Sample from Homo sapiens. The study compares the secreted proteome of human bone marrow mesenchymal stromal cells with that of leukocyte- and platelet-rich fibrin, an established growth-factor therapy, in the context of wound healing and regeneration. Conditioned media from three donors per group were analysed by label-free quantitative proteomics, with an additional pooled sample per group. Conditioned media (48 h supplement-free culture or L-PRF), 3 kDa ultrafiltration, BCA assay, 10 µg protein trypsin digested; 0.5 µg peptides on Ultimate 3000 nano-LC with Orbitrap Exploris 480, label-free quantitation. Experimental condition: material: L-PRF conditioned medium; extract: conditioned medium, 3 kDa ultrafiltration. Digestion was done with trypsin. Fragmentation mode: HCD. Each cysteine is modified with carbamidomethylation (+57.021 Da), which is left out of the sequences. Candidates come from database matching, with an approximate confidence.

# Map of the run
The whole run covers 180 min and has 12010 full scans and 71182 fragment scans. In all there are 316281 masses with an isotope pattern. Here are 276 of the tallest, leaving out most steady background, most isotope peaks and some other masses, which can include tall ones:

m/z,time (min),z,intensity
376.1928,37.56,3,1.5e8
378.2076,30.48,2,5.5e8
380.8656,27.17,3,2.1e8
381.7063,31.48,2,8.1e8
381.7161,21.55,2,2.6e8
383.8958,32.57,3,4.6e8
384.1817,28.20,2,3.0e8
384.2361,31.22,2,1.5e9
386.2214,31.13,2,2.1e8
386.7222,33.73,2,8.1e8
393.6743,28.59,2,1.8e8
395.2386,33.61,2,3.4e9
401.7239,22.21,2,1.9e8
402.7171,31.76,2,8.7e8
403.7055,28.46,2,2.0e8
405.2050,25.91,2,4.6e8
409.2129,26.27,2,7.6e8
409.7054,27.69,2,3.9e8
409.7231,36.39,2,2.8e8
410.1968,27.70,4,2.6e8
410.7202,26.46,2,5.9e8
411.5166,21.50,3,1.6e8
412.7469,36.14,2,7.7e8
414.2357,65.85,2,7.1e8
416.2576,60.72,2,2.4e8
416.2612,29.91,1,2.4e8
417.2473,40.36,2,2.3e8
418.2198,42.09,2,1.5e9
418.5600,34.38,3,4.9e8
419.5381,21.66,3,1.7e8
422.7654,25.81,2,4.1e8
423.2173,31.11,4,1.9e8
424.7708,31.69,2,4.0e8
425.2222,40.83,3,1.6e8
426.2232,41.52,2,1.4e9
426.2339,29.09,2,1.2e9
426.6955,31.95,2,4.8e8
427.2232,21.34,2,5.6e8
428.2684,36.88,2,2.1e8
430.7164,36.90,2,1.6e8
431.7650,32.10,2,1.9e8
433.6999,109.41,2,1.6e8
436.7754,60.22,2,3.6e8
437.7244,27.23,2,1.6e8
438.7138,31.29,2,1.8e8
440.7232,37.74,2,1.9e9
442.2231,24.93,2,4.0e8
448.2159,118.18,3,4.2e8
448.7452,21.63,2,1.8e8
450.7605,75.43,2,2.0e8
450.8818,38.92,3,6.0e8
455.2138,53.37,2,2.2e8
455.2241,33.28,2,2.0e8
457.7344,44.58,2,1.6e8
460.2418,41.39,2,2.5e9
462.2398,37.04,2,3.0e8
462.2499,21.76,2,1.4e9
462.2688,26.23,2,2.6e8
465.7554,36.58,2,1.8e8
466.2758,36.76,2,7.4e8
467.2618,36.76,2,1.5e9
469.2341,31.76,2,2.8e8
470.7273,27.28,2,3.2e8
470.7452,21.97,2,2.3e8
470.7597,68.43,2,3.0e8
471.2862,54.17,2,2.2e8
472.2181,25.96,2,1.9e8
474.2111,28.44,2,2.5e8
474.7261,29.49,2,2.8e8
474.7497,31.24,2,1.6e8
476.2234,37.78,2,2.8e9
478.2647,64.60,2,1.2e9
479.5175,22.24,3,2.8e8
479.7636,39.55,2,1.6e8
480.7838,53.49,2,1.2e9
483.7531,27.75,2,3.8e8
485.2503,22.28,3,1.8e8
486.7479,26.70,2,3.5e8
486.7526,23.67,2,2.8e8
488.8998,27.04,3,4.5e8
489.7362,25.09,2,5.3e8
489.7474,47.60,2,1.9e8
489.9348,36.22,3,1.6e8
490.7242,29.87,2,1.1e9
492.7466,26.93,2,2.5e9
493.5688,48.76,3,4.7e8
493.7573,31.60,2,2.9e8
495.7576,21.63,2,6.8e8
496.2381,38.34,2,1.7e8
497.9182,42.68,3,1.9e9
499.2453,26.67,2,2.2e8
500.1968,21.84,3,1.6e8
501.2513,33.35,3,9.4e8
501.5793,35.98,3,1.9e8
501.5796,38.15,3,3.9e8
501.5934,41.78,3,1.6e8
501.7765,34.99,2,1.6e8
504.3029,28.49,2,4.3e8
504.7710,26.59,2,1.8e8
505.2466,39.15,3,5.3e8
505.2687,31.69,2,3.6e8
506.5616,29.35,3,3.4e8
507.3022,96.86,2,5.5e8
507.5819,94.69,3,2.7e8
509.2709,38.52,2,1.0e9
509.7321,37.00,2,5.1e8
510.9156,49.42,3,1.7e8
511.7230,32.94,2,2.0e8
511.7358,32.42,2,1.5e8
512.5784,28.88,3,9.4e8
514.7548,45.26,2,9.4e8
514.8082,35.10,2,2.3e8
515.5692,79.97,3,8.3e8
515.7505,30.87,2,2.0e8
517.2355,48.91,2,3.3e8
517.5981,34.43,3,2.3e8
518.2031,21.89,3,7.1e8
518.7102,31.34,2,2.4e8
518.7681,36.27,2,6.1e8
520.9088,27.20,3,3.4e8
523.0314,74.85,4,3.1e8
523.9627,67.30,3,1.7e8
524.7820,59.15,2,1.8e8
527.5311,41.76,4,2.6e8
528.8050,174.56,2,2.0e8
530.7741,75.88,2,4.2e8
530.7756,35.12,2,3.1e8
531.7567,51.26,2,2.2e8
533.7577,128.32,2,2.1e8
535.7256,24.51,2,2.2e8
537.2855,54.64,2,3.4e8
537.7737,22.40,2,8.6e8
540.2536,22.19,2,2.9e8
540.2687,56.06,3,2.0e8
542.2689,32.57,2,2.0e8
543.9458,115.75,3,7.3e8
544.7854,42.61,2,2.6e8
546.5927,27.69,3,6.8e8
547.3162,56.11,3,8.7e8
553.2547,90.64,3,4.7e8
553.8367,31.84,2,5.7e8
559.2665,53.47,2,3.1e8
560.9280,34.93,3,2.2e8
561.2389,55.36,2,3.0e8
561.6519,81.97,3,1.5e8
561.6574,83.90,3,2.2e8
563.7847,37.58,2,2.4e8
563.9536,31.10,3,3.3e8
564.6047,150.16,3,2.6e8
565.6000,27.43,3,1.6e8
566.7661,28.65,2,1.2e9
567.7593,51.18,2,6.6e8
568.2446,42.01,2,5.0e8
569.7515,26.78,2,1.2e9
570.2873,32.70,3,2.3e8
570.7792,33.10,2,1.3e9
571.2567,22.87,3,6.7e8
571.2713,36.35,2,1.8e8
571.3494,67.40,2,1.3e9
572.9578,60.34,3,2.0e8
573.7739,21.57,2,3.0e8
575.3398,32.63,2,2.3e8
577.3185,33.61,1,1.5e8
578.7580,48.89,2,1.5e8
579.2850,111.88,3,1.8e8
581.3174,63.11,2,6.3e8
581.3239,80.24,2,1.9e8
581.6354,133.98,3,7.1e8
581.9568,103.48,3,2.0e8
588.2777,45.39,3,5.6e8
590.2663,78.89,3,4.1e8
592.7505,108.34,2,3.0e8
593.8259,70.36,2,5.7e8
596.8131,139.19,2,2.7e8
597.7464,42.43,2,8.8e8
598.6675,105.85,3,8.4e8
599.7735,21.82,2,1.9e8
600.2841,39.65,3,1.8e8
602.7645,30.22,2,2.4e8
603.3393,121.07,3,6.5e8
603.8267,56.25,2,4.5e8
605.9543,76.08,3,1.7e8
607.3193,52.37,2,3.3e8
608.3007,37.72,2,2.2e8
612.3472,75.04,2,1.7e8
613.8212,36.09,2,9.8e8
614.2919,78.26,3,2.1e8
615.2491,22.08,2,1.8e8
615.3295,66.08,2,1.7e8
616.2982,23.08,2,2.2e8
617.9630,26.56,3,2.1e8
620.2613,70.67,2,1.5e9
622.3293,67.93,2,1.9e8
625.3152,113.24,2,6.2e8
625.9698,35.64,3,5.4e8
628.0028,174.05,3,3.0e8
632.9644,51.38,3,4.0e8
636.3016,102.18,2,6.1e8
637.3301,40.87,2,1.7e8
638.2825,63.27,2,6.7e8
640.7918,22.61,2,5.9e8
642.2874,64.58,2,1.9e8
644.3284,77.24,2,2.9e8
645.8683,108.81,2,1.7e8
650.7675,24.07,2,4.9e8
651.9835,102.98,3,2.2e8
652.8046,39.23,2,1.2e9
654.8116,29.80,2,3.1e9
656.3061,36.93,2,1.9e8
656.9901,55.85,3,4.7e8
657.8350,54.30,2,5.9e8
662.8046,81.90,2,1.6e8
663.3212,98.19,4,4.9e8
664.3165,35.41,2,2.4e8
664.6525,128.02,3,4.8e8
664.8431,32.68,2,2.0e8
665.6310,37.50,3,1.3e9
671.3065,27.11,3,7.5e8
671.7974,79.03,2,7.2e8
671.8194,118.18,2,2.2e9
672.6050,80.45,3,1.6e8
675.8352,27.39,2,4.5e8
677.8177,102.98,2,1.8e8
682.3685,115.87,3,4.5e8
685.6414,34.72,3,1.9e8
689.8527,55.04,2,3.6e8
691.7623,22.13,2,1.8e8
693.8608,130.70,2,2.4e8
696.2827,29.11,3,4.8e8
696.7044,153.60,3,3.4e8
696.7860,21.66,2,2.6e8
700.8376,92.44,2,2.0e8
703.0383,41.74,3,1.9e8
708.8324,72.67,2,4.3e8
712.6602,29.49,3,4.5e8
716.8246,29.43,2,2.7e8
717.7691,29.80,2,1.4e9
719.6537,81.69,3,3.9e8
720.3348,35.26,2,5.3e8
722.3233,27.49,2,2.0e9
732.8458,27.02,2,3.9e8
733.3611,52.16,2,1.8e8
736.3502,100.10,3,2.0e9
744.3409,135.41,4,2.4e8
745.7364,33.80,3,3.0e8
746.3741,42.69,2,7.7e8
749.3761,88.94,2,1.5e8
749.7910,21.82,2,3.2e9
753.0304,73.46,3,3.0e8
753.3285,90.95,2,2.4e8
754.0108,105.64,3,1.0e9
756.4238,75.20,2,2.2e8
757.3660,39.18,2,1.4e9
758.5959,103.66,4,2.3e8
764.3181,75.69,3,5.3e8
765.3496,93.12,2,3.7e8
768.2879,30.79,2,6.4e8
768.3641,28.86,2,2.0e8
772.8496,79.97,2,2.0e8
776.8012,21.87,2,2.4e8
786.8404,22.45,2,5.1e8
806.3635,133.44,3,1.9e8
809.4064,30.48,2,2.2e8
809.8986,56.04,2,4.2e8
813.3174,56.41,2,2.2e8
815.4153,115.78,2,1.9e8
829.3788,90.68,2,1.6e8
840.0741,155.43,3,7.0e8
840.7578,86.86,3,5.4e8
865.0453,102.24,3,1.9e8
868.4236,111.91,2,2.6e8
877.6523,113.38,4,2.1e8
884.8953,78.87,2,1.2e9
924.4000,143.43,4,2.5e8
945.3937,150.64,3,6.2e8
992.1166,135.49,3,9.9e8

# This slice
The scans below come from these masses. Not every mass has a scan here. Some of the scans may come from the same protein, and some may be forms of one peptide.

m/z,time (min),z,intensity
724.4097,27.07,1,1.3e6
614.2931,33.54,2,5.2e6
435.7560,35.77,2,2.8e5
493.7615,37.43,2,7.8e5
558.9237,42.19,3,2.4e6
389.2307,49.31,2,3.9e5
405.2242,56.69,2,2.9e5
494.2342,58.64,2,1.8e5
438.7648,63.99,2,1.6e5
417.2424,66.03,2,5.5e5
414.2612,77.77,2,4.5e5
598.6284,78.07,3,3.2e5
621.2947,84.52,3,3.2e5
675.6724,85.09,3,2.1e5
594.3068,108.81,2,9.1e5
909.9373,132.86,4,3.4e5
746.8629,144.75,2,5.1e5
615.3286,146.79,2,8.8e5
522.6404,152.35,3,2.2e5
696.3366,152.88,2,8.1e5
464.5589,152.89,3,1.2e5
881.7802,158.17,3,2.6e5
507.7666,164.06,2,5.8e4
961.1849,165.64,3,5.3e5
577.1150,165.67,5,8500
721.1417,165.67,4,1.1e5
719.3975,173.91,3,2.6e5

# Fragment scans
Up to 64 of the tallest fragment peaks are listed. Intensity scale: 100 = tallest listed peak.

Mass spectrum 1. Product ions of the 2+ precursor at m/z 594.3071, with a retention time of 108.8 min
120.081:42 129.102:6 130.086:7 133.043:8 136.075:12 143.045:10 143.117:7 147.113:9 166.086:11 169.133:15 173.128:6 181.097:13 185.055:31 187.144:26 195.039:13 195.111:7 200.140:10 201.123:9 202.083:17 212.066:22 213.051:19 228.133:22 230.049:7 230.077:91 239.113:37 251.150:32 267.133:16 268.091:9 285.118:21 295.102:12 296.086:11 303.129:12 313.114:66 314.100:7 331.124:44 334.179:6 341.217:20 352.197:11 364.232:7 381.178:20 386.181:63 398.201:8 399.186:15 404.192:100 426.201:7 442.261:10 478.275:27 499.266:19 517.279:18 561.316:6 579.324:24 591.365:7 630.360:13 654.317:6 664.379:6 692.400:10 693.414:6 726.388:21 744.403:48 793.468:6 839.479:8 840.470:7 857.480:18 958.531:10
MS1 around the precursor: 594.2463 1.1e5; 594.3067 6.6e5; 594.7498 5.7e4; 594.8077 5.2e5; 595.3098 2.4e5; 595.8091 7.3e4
Matched peaks: [(166.086, "y1+ +F"), (267.133, "y2+ +T"), (404.192, "y3+ +H"), (517.279, "y4+ +I"), (630.360, "y5+ +L"), (744.403, "y6+ +N"), (857.480, "y7+ +I"), (958.531, "y8+ +T"), (230.077, "b2+ +DN"), (331.124, "b3+ +T"), (386.181, "y3-H2O+"), (499.266, "y4-H2O+"), (726.388, "y6-H2O+"), (839.479, "y7-H2O+"), (212.066, "b2-H2O+"), (213.051, "b2-NH3+"), (313.114, "b3-H2O+"), (314.100, "b3-NH3+"), (426.201, "b4-H2O+"), (202.083, "a2+"), (303.129, "a3+"), (200.140, "int(IN-CO)"), (228.133, "int(IN)"), (239.113, "int(HT)"), (251.150, "int(IH)"), (341.217, "int(INL)"), (352.197, "int(IHT)"), (364.232, "int(LIH)"), (442.261, "int(TINL)"), (478.275, "int(NLIH)"), (120.081, "imm(F)")]
Best candidate: DNTINLIHTF
Estimated probability: 0.99
From: Actin-related protein 2/3 complex subunit 2 (ARPC2, O15144)

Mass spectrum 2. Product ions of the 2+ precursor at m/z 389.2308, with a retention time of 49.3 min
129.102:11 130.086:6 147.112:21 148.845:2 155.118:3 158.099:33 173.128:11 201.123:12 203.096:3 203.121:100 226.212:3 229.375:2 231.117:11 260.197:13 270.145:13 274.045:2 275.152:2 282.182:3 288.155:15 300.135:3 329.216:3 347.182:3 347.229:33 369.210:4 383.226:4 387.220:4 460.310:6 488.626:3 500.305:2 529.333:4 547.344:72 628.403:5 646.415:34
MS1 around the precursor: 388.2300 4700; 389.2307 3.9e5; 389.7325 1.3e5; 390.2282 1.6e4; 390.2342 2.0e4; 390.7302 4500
Matched peaks: [(147.112, "y1+ +K"), (260.197, "y2+ +L"), (347.229, "y3+ +S"), (460.310, "y4+ +I"), (547.344, "y5+ +S"), (646.415, "y6+ +V"), (231.117, "b2+ +MV"), (129.102, "y1-H2O+"), (130.086, "y1-NH3+"), (329.216, "y3-H2O+"), (529.333, "y5-H2O+"), (628.403, "y6-H2O+"), (300.135, "b3-H2O+"), (203.121, "a2+"), (173.128, "int(SI-CO)"), (201.123, "int(SI)"), (270.145, "int(SIS-H2O)"), (288.155, "int(SIS)")]
Best candidate: MVSISLK
Estimated probability: 0.99
From: Actin-related protein 2/3 complex subunit 2 (ARPC2, O15144)

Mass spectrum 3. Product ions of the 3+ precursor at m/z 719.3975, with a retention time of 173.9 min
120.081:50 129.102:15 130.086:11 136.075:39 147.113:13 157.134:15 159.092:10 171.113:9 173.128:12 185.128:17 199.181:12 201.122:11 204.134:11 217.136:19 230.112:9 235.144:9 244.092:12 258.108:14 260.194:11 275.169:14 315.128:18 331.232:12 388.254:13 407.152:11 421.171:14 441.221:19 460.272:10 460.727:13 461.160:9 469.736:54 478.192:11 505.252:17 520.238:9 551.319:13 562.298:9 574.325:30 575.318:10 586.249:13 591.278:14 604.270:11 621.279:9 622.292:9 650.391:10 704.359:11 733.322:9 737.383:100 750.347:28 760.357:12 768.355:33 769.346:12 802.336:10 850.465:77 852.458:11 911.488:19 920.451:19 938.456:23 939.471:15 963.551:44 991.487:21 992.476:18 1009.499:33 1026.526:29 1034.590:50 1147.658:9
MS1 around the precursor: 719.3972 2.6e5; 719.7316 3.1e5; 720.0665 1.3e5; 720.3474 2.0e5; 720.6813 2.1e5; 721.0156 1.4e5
Matched peaks: [(147.113, "y1+ +K"), (260.194, "y2+ +L"), (331.232, "y3+ +A"), (460.272, "y4+ +E"), (574.325, "y5+ +N"), (737.383, "y6+ +Y"), (850.465, "y7+ +I"), (963.551, "y8+ +L"), (1034.590, "y9+ +A"), (1147.658, "y10+ +L"), (258.108, "b2+ +QE"), (421.171, "b3+ +Y"), (520.238, "b4+ +V"), (621.279, "b5+ +T"), (768.355, "b6+ +F"), (938.456, "b8+ +LG"), (1009.499, "b9+ +A"), (129.102, "y1-H2O+"), (130.086, "y1-NH3+"), (604.270, "b5-NH3+"), (750.347, "b6-H2O+"), (920.451, "b8-H2O+"), (991.487, "b9-H2O+"), (992.476, "b9-NH3+"), (230.112, "a2+"), (157.134, "int(AL-CO)"), (171.113, "int(LG)"), (173.128, "int(VT-CO)"), (185.128, "int(AL)"), (201.122, "int(VT)"), (244.092, "int(NE)"), (315.128, "int(NEA)"), (407.152, "int(YNE)"), (478.192, "int(YNEA)"), (120.081, "imm(F)"), (136.075, "imm(Y)")]
Best candidate: QEYVTFLGALALIYNEALK
Estimated probability: 0.90
From: Protein S100-A6 (S100A6, P06703)

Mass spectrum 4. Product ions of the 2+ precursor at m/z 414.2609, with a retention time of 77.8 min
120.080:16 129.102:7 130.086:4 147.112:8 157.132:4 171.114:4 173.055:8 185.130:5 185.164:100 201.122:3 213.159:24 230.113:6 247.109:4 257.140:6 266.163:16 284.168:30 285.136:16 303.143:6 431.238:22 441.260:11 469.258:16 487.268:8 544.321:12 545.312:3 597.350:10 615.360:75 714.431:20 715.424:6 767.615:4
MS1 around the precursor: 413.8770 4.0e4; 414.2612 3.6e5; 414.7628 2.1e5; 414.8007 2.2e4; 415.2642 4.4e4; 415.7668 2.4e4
Matched peaks: [(147.112, "y1+ +K"), (284.168, "y2+ +H"), (431.238, "y3+ +F"), (544.321, "y4+ +I"), (615.360, "y5+ +A"), (714.431, "y6+ +V"), (213.159, "b2+ +LV"), (129.102, "y1-H2O+"), (130.086, "y1-NH3+"), (266.163, "y2-H2O+"), (185.164, "a2+"), (171.114, "int(VA)"), (257.140, "int(FH-CO)"), (285.136, "int(FH)"), (469.258, "int(AIFH)"), (120.080, "imm(F)")]
Best candidate: LVAIFHK
Estimated probability: 0.99
From: Protein S100-A6 (S100A6, P06703)

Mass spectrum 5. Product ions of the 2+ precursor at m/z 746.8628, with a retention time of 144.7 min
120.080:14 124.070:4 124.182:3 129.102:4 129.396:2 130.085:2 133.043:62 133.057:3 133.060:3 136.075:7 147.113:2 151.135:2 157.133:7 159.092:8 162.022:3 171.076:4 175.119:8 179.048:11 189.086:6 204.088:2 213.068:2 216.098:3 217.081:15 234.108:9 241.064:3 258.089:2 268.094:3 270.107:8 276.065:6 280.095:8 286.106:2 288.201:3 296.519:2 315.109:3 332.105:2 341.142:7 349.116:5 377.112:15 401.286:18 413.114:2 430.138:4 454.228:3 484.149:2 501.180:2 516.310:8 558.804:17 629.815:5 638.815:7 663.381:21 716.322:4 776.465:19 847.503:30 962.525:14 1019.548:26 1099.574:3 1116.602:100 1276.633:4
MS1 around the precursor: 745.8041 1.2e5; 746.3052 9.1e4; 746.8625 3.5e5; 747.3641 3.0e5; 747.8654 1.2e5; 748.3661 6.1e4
Matched peaks: [(175.119, "y1+ +R"), (288.201, "y2+ +L"), (401.286, "y3+ +L"), (516.310, "y4+ +D"), (663.381, "y5+ +F"), (776.465, "y6+ +L"), (847.503, "y7+ +A"), (962.525, "y8+ +D"), (1019.548, "y9+ +G"), (1116.602, "y10+ +P"), (558.804, "y10++"), (1276.633, "y11+ +C"), (638.815, "y11++"), (217.081, "b2+ +TD"), (377.112, "b3+ +C"), (1099.574, "y10-NH3+"), (629.815, "y11-H2O++"), (189.086, "a2+"), (349.116, "a3+"), (258.089, "int(CP)"), (270.107, "int(PGD)"), (276.065, "int(DC)"), (315.109, "int(CPG)"), (341.142, "int(PGDA)"), (430.138, "int(DCPG)"), (454.228, "int(PGDAL)"), (120.080, "imm(F)"), (133.043, "imm(C(cam))")]
Best candidate: TDCPGDALFDLLR
Estimated probability: 0.99
From: N-acetylmuramoyl-L-alanine amidase (PGLYRP2, Q96PD5)

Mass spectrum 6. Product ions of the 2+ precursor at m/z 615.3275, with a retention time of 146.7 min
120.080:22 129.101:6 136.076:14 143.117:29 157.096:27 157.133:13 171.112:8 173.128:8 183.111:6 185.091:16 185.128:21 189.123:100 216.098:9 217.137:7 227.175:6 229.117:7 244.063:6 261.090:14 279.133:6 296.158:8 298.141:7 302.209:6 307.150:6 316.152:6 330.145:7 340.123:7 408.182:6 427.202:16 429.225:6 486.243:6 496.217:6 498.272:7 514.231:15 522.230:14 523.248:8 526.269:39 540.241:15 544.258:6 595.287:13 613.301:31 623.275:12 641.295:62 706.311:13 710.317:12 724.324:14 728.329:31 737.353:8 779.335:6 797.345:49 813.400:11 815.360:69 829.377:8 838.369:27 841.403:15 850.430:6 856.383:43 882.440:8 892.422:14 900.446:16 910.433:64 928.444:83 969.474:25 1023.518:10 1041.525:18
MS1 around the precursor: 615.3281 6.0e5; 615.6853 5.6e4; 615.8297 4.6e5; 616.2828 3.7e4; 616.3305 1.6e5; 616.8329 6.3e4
Matched peaks: [(189.123, "y2+ +AV"), (302.209, "y3+ +L"), (185.091, "b2+ +SP"), (514.231, "b5+ +PTM"), (613.301, "b6+ +V"), (728.329, "b7+ +D"), (815.360, "b8+ +S"), (928.444, "b9+ +L"), (1041.525, "b10+ +L"), (171.112, "y2-H2O+"), (496.217, "b5-H2O+"), (595.287, "b6-H2O+"), (710.317, "b7-H2O+"), (797.345, "b8-H2O+"), (910.433, "b9-H2O+"), (1023.518, "b10-H2O+"), (157.096, "a2+"), (900.446, "a9+"), (157.133, "int(LA-CO)"), (185.128, "int(LA)"), (227.175, "int(LL)"), (296.158, "int(PPT)"), (298.141, "int(DSL-H2O)"), (316.152, "int(DSL)"), (330.145, "int(PTM)"), (427.202, "int(PPTM)"), (526.269, "int(PPTMV)"), (641.295, "int(PPTMVD)")]
Best candidate: SPPTMVDSLLAV
Estimated probability: 0.98
From: N-acetylmuramoyl-L-alanine amidase (PGLYRP2, Q96PD5)

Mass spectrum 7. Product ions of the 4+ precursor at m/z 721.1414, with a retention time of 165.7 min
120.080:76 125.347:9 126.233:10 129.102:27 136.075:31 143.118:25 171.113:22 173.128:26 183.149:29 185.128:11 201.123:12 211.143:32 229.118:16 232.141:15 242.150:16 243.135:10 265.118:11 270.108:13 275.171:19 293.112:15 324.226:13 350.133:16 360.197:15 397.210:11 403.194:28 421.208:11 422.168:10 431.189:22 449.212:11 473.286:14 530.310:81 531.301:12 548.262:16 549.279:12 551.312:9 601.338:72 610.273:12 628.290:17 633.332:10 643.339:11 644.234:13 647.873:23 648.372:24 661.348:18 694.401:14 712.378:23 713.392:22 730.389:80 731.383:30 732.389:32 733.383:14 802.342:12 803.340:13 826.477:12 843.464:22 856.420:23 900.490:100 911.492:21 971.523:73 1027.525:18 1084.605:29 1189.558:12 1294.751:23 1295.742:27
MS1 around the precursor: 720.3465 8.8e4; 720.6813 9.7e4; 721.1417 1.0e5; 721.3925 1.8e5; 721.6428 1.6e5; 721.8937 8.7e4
Matched peaks: [(232.141, "y2+ +GR"), (360.197, "y3+ +Q"), (473.286, "y4+ +L"), (530.310, "y5+ +G"), (601.338, "y6+ +A"), (730.389, "y7+ +E"), (843.464, "y8+ +L"), (900.490, "y9+ +G"), (971.523, "y10+ +A"), (1084.605, "y11+ +L"), (1294.751, "y13+ +PL"), (647.873, "y13++"), (293.112, "b2+ +EY"), (350.133, "b3+ +G"), (548.262, "b5+ +VV"), (661.348, "b6+ +L"), (732.389, "b7+ +A"), (1189.558, "b12+"), (712.378, "y7-H2O+"), (431.189, "b4-H2O+"), (643.339, "b6-H2O+"), (265.118, "a2+"), (143.118, "int(VA-CO)"), (171.113, "int(VA)"), (173.128, "int(TV-CO)"), (183.149, "int(PL-CO)"), (185.128, "int(LA)"), (201.123, "int(TV)"), (211.143, "int(PL)"), (229.118, "int(VE)"), (242.150, "int(LQ)"), (243.135, "int(LE)"), (270.108, "int(PDG)"), (324.226, "int(PLL)"), (136.075, "imm(Y)"), (648.372, "y13++ iso1")]
Best candidate: EYGVVLAPDGSTVAVEPLLAGLEAGLQGR
Estimated probability: 0.99
From: N-acetylmuramoyl-L-alanine amidase (PGLYRP2, Q96PD5)

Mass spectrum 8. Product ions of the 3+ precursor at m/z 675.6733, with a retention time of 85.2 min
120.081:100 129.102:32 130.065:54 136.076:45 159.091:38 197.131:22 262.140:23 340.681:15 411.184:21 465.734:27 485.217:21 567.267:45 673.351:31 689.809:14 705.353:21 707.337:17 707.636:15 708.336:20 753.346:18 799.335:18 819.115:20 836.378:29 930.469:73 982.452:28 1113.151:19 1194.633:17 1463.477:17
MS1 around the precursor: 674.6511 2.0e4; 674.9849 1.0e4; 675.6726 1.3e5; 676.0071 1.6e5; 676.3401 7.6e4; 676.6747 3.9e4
Matched peaks: no ion series assigned
Best candidate: unassigned

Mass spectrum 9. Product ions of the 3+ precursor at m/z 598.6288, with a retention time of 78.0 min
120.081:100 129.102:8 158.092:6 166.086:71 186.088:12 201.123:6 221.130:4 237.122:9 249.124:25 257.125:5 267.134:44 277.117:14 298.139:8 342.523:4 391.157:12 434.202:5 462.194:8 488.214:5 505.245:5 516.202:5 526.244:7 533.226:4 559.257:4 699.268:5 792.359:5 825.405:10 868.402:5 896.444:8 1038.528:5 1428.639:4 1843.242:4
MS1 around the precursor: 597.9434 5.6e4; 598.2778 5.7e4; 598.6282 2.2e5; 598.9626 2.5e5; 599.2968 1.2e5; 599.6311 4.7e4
Matched peaks: [(166.086, "y1+ +F"), (267.134, "y2+ +T"), (277.117, "b2+ +FE"), (391.157, "b3+ +N"), (462.194, "b4+ +A"), (533.226, "b5+ +A"), (1428.639, "b14+"), (516.202, "b5-NH3+"), (249.124, "a2+"), (434.202, "a4+"), (158.092, "int(NA-CO)"), (186.088, "int(NA)"), (201.123, "int(VT)"), (257.125, "int(NAA)"), (298.139, "int(PEA)"), (526.244, "int(PEAVE)"), (120.081, "imm(F)")]
Best candidate: FENAAAGNKPEAVEVTF
Estimated probability: 0.90
From: Actin-related protein 2/3 complex subunit 2 (ARPC2, O15144)

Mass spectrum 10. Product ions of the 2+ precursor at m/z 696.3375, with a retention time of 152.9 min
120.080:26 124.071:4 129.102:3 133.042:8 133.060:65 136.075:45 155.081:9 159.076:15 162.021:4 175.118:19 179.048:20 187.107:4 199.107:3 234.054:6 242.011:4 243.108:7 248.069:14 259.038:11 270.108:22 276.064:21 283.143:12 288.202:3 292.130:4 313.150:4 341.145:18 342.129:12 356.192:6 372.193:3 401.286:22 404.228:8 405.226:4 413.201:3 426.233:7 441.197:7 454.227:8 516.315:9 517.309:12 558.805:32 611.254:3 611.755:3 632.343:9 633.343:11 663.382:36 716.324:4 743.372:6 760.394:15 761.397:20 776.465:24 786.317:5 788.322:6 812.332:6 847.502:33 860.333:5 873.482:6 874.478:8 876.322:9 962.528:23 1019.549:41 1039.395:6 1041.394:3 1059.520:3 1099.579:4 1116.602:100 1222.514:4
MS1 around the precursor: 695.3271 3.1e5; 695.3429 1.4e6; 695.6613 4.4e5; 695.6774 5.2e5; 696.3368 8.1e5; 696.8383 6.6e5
Against scan 5, this peptide measures about 101.05 Da lighter. Shared peaks include scan 5's y4+, y5+, y6+, y7+, y8+, y9+, y10+ and y10++. Moved by the same mass: that scan's b3+ to 276.064 (b2+ here).
Matched peaks: [(175.118, "y1+ +R"), (288.202, "y2+ +L"), (401.286, "y3+ +L"), (516.315, "y4+ +D"), (663.382, "y5+ +F"), (776.465, "y6+ +L"), (847.502, "y7+ +A"), (962.528, "y8+ +D"), (1019.549, "y9+ +G"), (1116.602, "y10+ +P"), (558.805, "y10++"), (276.064, "b2+ +DC"), (1099.579, "y10-NH3+"), (248.069, "a2+"), (155.081, "int(PG)"), (270.108, "int(PGD)"), (341.145, "int(PGDA)"), (454.227, "int(PGDAL)"), (120.080, "imm(F)"), (133.042, "imm(C(cam))")]
Best candidate: DCPGDALFDLLR
Estimated probability: 0.99
From: N-acetylmuramoyl-L-alanine amidase (PGLYRP2, Q96PD5)

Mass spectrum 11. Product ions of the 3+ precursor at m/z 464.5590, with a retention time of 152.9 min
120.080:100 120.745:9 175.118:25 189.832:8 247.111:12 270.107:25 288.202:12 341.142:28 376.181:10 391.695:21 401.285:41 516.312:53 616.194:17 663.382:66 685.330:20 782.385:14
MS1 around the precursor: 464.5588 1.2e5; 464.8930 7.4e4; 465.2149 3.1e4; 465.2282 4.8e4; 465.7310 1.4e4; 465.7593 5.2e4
The same neutral mass as scan 10, at another charge and at about the same time. Shared peaks include that scan's y1+, y2+, y3+, y4+ and y5+.
Matched peaks: [(175.118, "y1+ +R"), (288.202, "y2+ +L"), (401.285, "y3+ +L"), (516.312, "y4+ +D"), (663.382, "y5+ +F"), (616.194, "b6+"), (270.107, "int(PGD)"), (341.142, "int(PGDA)"), (120.080, "imm(F)")]
Best candidate: DCPGDALFDLLR
Estimated probability: 0.99
From: N-acetylmuramoyl-L-alanine amidase (PGLYRP2, Q96PD5)

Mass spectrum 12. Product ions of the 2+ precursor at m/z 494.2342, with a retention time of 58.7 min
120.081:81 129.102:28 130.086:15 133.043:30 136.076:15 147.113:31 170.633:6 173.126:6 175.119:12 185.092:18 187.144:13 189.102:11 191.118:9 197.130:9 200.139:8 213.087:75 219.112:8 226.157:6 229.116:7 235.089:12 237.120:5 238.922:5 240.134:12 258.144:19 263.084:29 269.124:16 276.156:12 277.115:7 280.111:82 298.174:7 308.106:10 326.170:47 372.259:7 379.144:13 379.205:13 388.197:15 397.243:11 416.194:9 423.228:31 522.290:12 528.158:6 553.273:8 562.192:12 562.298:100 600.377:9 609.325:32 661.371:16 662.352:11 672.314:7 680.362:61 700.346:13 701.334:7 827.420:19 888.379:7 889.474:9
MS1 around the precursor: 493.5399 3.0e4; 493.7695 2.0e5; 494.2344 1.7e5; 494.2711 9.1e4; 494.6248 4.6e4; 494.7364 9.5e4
Matched peaks: [(147.113, "y1+ +K"), (276.156, "y2+ +E"), (423.228, "y3+ +F"), (522.290, "y4+ +V"), (609.325, "y5+ +S"), (680.362, "y6+ +A"), (308.106, "b2+ +CF"), (379.144, "b3+ +A"), (129.102, "y1-H2O+"), (130.086, "y1-NH3+"), (258.144, "y2-H2O+"), (662.352, "y6-H2O+"), (133.043, "a1+"), (280.111, "a2+"), (191.118, "int(FA-CO)"), (219.112, "int(FA)"), (120.081, "imm(F)")]
Best candidate: CFASVFEK
Estimated probability: 0.99
From: Actin-related protein 2/3 complex subunit 2 (ARPC2, O15144)

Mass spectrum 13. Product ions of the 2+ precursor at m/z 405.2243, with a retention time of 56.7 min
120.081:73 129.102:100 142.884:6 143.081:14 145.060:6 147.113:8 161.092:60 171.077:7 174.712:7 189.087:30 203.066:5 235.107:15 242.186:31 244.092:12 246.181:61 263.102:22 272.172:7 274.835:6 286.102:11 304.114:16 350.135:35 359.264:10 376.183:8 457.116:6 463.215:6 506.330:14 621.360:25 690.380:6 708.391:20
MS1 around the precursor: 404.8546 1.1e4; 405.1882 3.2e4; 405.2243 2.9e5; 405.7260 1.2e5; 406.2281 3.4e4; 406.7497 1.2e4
Matched peaks: [(246.181, "y2+ +KV"), (359.264, "y3+ +L"), (506.330, "y4+ +F"), (621.360, "y5+ +D"), (708.391, "y6+ +S"), (189.087, "b2+ +TS"), (304.114, "b3+ +D"), (690.380, "y6-H2O+"), (171.077, "b2-H2O+"), (286.102, "b3-H2O+"), (161.092, "a2+"), (203.066, "int(SD)"), (235.107, "int(DF-CO)"), (242.186, "int(LK)"), (263.102, "int(DF)"), (350.135, "int(SDF)"), (463.215, "int(SDFL)"), (120.081, "imm(F)")]
Best candidate: TSDFLKV
Estimated probability: 0.99
From: Actin-related protein 2/3 complex subunit 2 (ARPC2, O15144)

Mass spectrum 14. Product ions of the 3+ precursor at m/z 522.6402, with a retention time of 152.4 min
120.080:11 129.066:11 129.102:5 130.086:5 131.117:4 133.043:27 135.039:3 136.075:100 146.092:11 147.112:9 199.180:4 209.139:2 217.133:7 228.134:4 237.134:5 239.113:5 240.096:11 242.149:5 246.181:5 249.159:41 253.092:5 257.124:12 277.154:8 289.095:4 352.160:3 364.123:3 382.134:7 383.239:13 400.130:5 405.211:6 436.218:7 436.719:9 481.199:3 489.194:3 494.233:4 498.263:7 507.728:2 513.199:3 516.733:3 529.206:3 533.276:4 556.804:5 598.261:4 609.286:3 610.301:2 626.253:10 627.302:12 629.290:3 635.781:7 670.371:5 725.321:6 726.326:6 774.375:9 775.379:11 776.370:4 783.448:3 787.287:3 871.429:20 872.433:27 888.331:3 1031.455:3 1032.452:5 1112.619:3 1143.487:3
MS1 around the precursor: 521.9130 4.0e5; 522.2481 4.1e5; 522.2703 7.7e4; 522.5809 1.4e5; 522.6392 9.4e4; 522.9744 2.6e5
Matched peaks: [(147.112, "y1+ +K"), (1112.619, "y9+"), (556.804, "y9++"), (129.066, "b2+ +AG"), (228.134, "b3+ +V"), (670.371, "b7+"), (783.448, "b8+ +I"), (129.102, "y1-H2O+"), (130.086, "y1-NH3+"), (133.043, "imm(C(cam))")]
Best candidate: AGVLLSEILHLLCK
Estimated probability: 0.90
From: Eukaryotic translation initiation factor 4 gamma 3 (EIF4G3, O43432)

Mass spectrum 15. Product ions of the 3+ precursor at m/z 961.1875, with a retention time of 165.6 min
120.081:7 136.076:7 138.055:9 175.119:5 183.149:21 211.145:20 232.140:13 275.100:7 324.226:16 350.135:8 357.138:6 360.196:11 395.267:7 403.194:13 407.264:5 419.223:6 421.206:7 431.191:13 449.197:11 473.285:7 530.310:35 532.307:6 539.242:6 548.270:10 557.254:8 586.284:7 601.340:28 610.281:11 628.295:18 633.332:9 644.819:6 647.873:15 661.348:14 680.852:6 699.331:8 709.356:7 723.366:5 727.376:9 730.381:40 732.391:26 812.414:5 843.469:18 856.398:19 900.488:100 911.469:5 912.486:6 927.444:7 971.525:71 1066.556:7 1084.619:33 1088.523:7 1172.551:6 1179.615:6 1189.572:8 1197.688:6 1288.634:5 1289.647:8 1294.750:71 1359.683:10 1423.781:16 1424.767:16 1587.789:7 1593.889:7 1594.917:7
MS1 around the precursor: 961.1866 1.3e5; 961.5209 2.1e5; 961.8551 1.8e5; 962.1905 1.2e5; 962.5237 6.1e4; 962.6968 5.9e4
The same neutral mass as scan 7, at another charge and at about the same time. Shared peaks include scan 7's y6+, y7+, y8+, y9+, y10+, y11+, y13+ and y13++.
Matched peaks: [(175.119, "y1+ +R"), (232.140, "y2+ +G"), (360.196, "y3+ +Q"), (473.285, "y4+ +L"), (530.310, "y5+ +G"), (601.340, "y6+ +A"), (730.381, "y7+ +E"), (843.469, "y8+ +L"), (900.488, "y9+ +G"), (971.525, "y10+ +A"), (1084.619, "y11+ +L"), (1197.688, "y12+ +L"), (1294.750, "y13+ +P"), (647.873, "y13++"), (1423.781, "y14+ +E"), (1593.889, "y16+ +AV"), (350.135, "b3+ +EYG"), (449.197, "b4+ +V"), (548.270, "b5+ +V"), (661.348, "b6+ +L"), (732.391, "b7+ +A"), (1088.523, "b11+"), (1189.572, "b12+ +T"), (1288.634, "b13+ +V"), (1359.683, "b14+ +A"), (1587.789, "b16+ +VE"), (1066.556, "y22-H2O++"), (275.100, "b2-H2O+"), (431.191, "b4-H2O+"), (421.206, "a4+"), (183.149, "int(PL-CO)"), (211.145, "int(PL)"), (324.226, "int(PLL)"), (357.138, "int(PDGS)"), (395.267, "int(PLLA)"), (557.254, "int(PDGSTV)"), (136.076, "imm(Y)"), (1289.647, "b13+ iso1")]
Best candidate: EYGVVLAPDGSTVAVEPLLAGLEAGLQGR
Estimated probability: 0.90
From: N-acetylmuramoyl-L-alanine amidase (PGLYRP2, Q96PD5)

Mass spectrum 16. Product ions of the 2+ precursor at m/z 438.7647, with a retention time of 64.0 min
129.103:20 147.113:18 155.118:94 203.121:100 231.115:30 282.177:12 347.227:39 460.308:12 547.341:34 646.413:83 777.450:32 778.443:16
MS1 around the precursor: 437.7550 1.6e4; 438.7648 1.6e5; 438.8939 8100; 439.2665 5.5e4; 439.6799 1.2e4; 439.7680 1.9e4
Against scan 2, the neutral mass is about 99.07 Da heavier. Shared peaks include scan 2's y1+, y3+, y4+, y5+ and y6+.
Matched peaks: [(147.113, "y1+ +K"), (347.227, "y3+ +SL"), (460.308, "y4+ +I"), (547.341, "y5+ +S"), (646.413, "y6+ +V"), (777.450, "y7+ +M"), (231.115, "b2+ +VM"), (129.103, "y1-H2O+"), (203.121, "a2+")]
Best candidate: VMVSISLK
Estimated probability: 0.99
From: Actin-related protein 2/3 complex subunit 2 (ARPC2, O15144)

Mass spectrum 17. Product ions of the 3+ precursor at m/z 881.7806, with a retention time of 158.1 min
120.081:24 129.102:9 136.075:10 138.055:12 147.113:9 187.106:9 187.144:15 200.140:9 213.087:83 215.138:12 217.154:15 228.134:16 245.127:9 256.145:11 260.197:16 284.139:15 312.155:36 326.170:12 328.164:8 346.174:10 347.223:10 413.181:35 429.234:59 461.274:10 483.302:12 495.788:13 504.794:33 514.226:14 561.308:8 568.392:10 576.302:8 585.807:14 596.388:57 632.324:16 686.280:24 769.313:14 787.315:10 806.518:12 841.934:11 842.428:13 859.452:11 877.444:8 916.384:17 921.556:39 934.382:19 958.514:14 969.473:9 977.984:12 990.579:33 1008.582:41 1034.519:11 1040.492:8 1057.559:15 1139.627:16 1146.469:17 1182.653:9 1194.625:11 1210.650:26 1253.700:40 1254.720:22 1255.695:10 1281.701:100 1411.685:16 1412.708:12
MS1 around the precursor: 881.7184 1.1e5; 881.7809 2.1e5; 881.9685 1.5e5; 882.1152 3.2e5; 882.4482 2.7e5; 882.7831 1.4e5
Matched peaks: [(217.154, "y2+ +VV"), (429.234, "y4+ +PD"), (576.302, "y5+ +F"), (483.302, "b4+"), (596.388, "b5+ +L"), (347.223, "b6++ +P"), (806.518, "b7+ +L"), (921.556, "b8+ +D"), (461.274, "b8++"), (1008.582, "b9+ +S"), (504.794, "b9++"), (1139.627, "b10+ +M"), (1210.650, "b11+ +A"), (1281.701, "b12+ +A"), (1034.519, "b19++"), (120.081, "b2-NH3++"), (990.579, "b9-H2O+"), (495.788, "b9-H2O++"), (561.308, "b10-H2O++"), (568.392, "a5+"), (1253.700, "a12+"), (200.140, "int(IN-CO)"), (213.087, "int(PD)"), (228.134, "int(IN)"), (245.127, "int(FP)"), (256.145, "int(PW-CO)"), (284.139, "int(PW)"), (312.155, "int(PDV)"), (326.170, "int(PLD)"), (328.164, "int(TFP-H2O)"), (346.174, "int(TFP)"), (413.181, "int(PWE)"), (514.226, "int(PWET)"), (686.280, "int(PWETGD)")]
Best candidate: RVINLPLDSMAAPWETGDTFPDVV
Estimated probability: 0.90
From: N-acetylmuramoyl-L-alanine amidase (PGLYRP2, Q96PD5)

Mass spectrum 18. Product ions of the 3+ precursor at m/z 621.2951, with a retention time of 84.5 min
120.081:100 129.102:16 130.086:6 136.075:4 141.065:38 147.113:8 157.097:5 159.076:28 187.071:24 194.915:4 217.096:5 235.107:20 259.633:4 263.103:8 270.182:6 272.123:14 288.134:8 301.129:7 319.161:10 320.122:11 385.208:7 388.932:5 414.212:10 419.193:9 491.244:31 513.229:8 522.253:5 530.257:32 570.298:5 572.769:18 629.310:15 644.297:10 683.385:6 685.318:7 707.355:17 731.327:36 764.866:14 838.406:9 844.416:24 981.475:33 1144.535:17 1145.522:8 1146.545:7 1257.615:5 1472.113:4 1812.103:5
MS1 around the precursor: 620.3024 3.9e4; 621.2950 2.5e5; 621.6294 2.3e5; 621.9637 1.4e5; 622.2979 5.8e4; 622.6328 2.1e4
Matched peaks: [(147.113, "y1+ +K"), (319.161, "y3+ +GD"), (530.257, "y5+ +PN"), (644.297, "y6+ +N"), (731.327, "y7+ +S"), (844.416, "y8+ +I"), (981.475, "y9+ +H"), (491.244, "y9++"), (1144.535, "y10+ +Y"), (572.769, "y10++"), (1257.615, "y11+ +L"), (629.310, "y11++"), (707.355, "y13++ +GV"), (764.866, "y14++ +D"), (838.406, "y15++ +F"), (187.071, "b2+ +AD"), (129.102, "y1-H2O+"), (130.086, "y1-NH3+"), (513.229, "y5-NH3+"), (159.076, "a2+"), (157.097, "int(GV)"), (235.107, "int(DF-CO)"), (263.103, "int(DF)"), (270.182, "int(GVL)"), (272.123, "int(DGV)"), (301.129, "int(YH)"), (320.122, "int(FDG)"), (385.208, "int(DGVL)"), (414.212, "int(LYH)"), (419.193, "int(FDGV)"), (120.081, "imm(F)"), (136.075, "imm(Y)")]
Best candidate: ADFDGVLYHISNPNGDK
Estimated probability: 0.99
From: Actin-related protein 2/3 complex subunit 2 (ARPC2, O15144)

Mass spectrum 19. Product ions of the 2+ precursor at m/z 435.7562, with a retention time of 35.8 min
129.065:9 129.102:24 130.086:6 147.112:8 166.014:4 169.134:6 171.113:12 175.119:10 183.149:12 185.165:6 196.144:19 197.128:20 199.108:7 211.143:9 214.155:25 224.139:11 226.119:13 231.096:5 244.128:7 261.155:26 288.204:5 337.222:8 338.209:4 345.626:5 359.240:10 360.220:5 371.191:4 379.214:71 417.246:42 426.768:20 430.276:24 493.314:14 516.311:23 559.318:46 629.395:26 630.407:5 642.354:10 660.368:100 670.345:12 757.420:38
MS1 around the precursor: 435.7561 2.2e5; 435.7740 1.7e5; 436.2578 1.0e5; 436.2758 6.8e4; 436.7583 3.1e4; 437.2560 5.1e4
Matched peaks: [(175.119, "y1+ +R"), (288.204, "y2+ +L"), (359.240, "y3+ +A"), (430.276, "y4+ +A"), (559.318, "y5+ +E"), (660.368, "y6+ +T"), (757.420, "y7+ +P"), (379.214, "y7++"), (211.143, "b2+ +LP"), (642.354, "y6-H2O+"), (183.149, "a2+"), (171.113, "int(PT-CO)"), (199.108, "int(PT)"), (231.096, "int(TE)")]
Best candidate: LPTEAALR
Estimated probability: 0.99
From: N-acetylmuramoyl-L-alanine amidase (PGLYRP2, Q96PD5)

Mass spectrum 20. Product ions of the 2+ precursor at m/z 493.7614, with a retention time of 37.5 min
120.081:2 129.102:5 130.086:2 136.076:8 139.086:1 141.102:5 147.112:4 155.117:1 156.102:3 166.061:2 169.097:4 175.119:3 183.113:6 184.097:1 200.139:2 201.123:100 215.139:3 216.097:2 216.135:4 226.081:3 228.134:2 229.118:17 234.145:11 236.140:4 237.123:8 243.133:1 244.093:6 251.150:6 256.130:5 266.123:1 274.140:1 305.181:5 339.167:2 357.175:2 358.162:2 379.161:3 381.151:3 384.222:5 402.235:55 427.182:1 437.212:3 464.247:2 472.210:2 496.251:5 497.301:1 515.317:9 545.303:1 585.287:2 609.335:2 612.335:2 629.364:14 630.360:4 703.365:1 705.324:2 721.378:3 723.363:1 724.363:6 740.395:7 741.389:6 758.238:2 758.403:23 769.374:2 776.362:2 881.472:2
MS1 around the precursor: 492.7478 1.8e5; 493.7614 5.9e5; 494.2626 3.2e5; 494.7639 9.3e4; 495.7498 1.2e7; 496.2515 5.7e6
Matched peaks: [(147.112, "y1+ +K"), (234.145, "y2+ +S"), (305.181, "y3+ +A"), (402.235, "y4+ +P"), (515.317, "y5+ +L"), (629.364, "y6+ +N"), (758.403, "y7+ +E"), (229.118, "b2+ +DL"), (358.162, "b3+ +E"), (472.210, "b4+ +N"), (585.287, "b5+ +L"), (129.102, "y1-H2O+"), (130.086, "y1-NH3+"), (216.135, "y2-H2O+"), (384.222, "y4-H2O+"), (497.301, "y5-H2O+"), (612.335, "y6-NH3+"), (740.395, "y7-H2O+"), (741.389, "y7-NH3+"), (201.123, "a2+"), (141.102, "int(PA-CO)"), (169.097, "int(PA)"), (200.139, "int(NL-CO)"), (215.139, "int(LE-CO)"), (216.097, "int(EN-CO)"), (226.081, "int(EN-H2O)"), (228.134, "int(NL)"), (243.133, "int(LE)"), (244.093, "int(EN)"), (256.130, "int(PAS)"), (339.167, "int(LEN-H2O)"), (357.175, "int(LEN)")]
Best candidate: DLENLPASK
Estimated probability: 0.99
From: Actin-related protein 2/3 complex subunit 2 (ARPC2, O15144)

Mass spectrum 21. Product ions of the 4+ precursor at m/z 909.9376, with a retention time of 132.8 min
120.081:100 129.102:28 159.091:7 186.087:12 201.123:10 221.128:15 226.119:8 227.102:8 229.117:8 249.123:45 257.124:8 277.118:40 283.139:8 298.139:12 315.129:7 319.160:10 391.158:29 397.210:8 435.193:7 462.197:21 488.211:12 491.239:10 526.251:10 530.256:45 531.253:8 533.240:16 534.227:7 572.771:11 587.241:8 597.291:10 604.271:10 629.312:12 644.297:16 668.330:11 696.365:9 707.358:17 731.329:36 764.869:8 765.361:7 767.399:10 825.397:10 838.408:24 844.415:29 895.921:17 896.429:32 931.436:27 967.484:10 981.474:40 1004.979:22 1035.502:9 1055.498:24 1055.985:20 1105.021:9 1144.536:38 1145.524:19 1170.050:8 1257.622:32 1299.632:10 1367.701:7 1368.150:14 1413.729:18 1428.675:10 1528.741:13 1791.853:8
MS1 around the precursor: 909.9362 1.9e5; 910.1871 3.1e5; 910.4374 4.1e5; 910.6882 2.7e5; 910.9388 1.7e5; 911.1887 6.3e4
Compared with scan 18, this peptide measures about 1774.86 Da heavier. The peaks in common include that scan's y9++, y10+, y10++, y11+, y11++, y13++, y14++ and y15++.
Matched peaks: [(319.160, "y3+ +GDK"), (530.256, "y5+ +PN"), (644.297, "y6+ +N"), (731.329, "y7+ +S"), (844.415, "y8+ +I"), (981.474, "y9+ +H"), (491.239, "y9++"), (1144.536, "y10+ +Y"), (572.771, "y10++"), (1257.622, "y11+ +L"), (629.312, "y11++"), (707.358, "y13++ +GV"), (1528.741, "y14+ +D"), (764.869, "y14++"), (838.408, "y15++ +F"), (895.921, "y16++ +D"), (931.436, "y17++ +A"), (1004.979, "y18++ +F"), (1055.498, "y19++ +T"), (1105.021, "y20++ +V"), (1035.502, "y29+++"), (277.118, "b2+ +FE"), (391.158, "b3+ +N"), (462.197, "b4+ +A"), (533.240, "b5+ +A"), (604.271, "b6+ +A"), (1299.632, "b13+"), (1428.675, "b14+ +E"), (129.102, "y1-H2O+"), (587.241, "b6-NH3+"), (249.123, "a2+"), (186.087, "int(NA)"), (201.123, "int(VT)"), (227.102, "int(PE)"), (229.117, "int(VE)"), (257.124, "int(NAA)"), (298.139, "int(PEA)"), (315.129, "int(ENA)"), (397.210, "int(PEAV)"), (526.251, "int(PEAVE)"), (120.081, "imm(F)"), (896.429, "y16++ iso1")]
Best candidate: FENAAAGNKPEAVEVTFADFDGVLYHISNPNGDK
Estimated probability: 0.99
From: Actin-related protein 2/3 complex subunit 2 (ARPC2, O15144)

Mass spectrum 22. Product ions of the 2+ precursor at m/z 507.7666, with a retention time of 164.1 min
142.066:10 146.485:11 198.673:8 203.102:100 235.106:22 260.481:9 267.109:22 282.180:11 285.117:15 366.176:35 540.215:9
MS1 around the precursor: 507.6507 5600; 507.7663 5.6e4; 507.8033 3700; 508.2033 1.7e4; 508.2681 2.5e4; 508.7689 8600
Matched peaks: [(203.102, "y2+ +PS"), (235.106, "b2+ +FS")]
Best candidate: FSALQPPAPS
Estimated probability: 0.55
From: Eukaryotic translation initiation factor 4 gamma 3 (EIF4G3, O43432), if the peptide is right

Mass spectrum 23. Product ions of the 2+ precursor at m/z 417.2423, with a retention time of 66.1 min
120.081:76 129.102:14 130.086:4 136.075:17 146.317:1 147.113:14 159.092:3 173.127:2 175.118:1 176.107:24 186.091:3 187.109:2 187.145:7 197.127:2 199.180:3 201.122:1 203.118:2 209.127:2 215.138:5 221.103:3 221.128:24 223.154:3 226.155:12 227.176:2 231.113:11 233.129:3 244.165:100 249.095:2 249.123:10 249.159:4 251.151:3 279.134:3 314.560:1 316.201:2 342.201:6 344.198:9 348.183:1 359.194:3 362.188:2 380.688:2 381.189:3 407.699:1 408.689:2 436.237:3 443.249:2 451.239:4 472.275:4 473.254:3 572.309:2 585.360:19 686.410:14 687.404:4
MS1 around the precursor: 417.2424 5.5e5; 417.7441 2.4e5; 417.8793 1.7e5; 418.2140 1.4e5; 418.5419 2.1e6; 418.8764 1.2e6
Matched peaks: [(147.113, "y1+ +K"), (244.165, "y2+ +P"), (359.194, "y3+ +D"), (472.275, "y4+ +L"), (585.360, "y5+ +L"), (686.410, "y6+ +T"), (249.123, "b2+ +FT"), (129.102, "y1-H2O+"), (130.086, "y1-NH3+"), (226.155, "y2-H2O+"), (231.113, "b2-H2O+"), (344.198, "b3-H2O+"), (572.309, "b5-H2O+"), (221.128, "a2+"), (187.145, "int(TL-CO)"), (197.127, "int(TL-H2O)"), (199.180, "int(LL-CO)"), (215.138, "int(TL)"), (227.176, "int(LL)"), (342.201, "int(LLD)"), (443.249, "int(TLLD)"), (120.081, "imm(F)")]
Best candidate: FTLLDPK
Estimated probability: 0.99
From: N-acetylmuramoyl-L-alanine amidase (PGLYRP2, Q96PD5)

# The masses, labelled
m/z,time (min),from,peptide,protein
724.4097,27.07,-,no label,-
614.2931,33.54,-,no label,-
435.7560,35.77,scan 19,LPTEAALR,PGLYRP2
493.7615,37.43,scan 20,DLENLPASK,ARPC2
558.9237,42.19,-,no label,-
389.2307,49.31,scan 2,MVSISLK,ARPC2
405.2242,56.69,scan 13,TSDFLKV,ARPC2
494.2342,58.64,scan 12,CFASVFEK,ARPC2
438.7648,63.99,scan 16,VMVSISLK,ARPC2
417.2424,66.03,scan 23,FTLLDPK,PGLYRP2
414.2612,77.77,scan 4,LVAIFHK,S100A6
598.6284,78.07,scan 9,FENAAAGNKPEAVEVTF,ARPC2
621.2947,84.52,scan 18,ADFDGVLYHISNPNGDK,ARPC2
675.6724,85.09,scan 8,no label,-
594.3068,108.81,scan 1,DNTINLIHTF,ARPC2
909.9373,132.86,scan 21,FENAAAGNKPEAVEVTFADFDGVLYHISNPNGDK,ARPC2
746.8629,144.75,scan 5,TDCPGDALFDLLR,PGLYRP2
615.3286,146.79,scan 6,SPPTMVDSLLAV,PGLYRP2
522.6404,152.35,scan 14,AGVLLSEILHLLCK,EIF4G3
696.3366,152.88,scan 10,DCPGDALFDLLR,PGLYRP2
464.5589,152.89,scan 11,DCPGDALFDLLR,PGLYRP2
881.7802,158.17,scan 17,RVINLPLDSMAAPWETGDTFPDVV,PGLYRP2
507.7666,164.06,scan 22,FSALQPPAPS (uncertain),"EIF4G3, if the peptide is right"
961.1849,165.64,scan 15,EYGVVLAPDGSTVAVEPLLAGLEAGLQGR,PGLYRP2
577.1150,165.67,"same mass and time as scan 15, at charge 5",EYGVVLAPDGSTVAVEPLLAGLEAGLQGR,PGLYRP2
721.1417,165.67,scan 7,EYGVVLAPDGSTVAVEPLLAGLEAGLQGR,PGLYRP2
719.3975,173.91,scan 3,QEYVTFLGALALIYNEALK,S100A6

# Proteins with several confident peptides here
- Scans 1, 2, 9, 12, 13, 16, 18, 20 and 21: 9 peptides of Actin-related protein 2/3 complex subunit 2 (ARPC2, O15144). These scans cover residues 19-52, 55-62, 98-106, 120-127, 238-247 and 270-276 of its 300 residues.
- Scans 3 and 4: 2 peptides of Protein S100-A6 (S100A6, P06703). These scans cover residues 12-18 and 71-89 of its 90 residues.
- Scans 5, 6, 7, 10, 11, 15, 17, 19 and 23: 7 peptides of N-acetylmuramoyl-L-alanine amidase (PGLYRP2, Q96PD5). These scans cover residues 107-159, 210-221, 258-264, 490-497 and 528-540 of its 576 residues.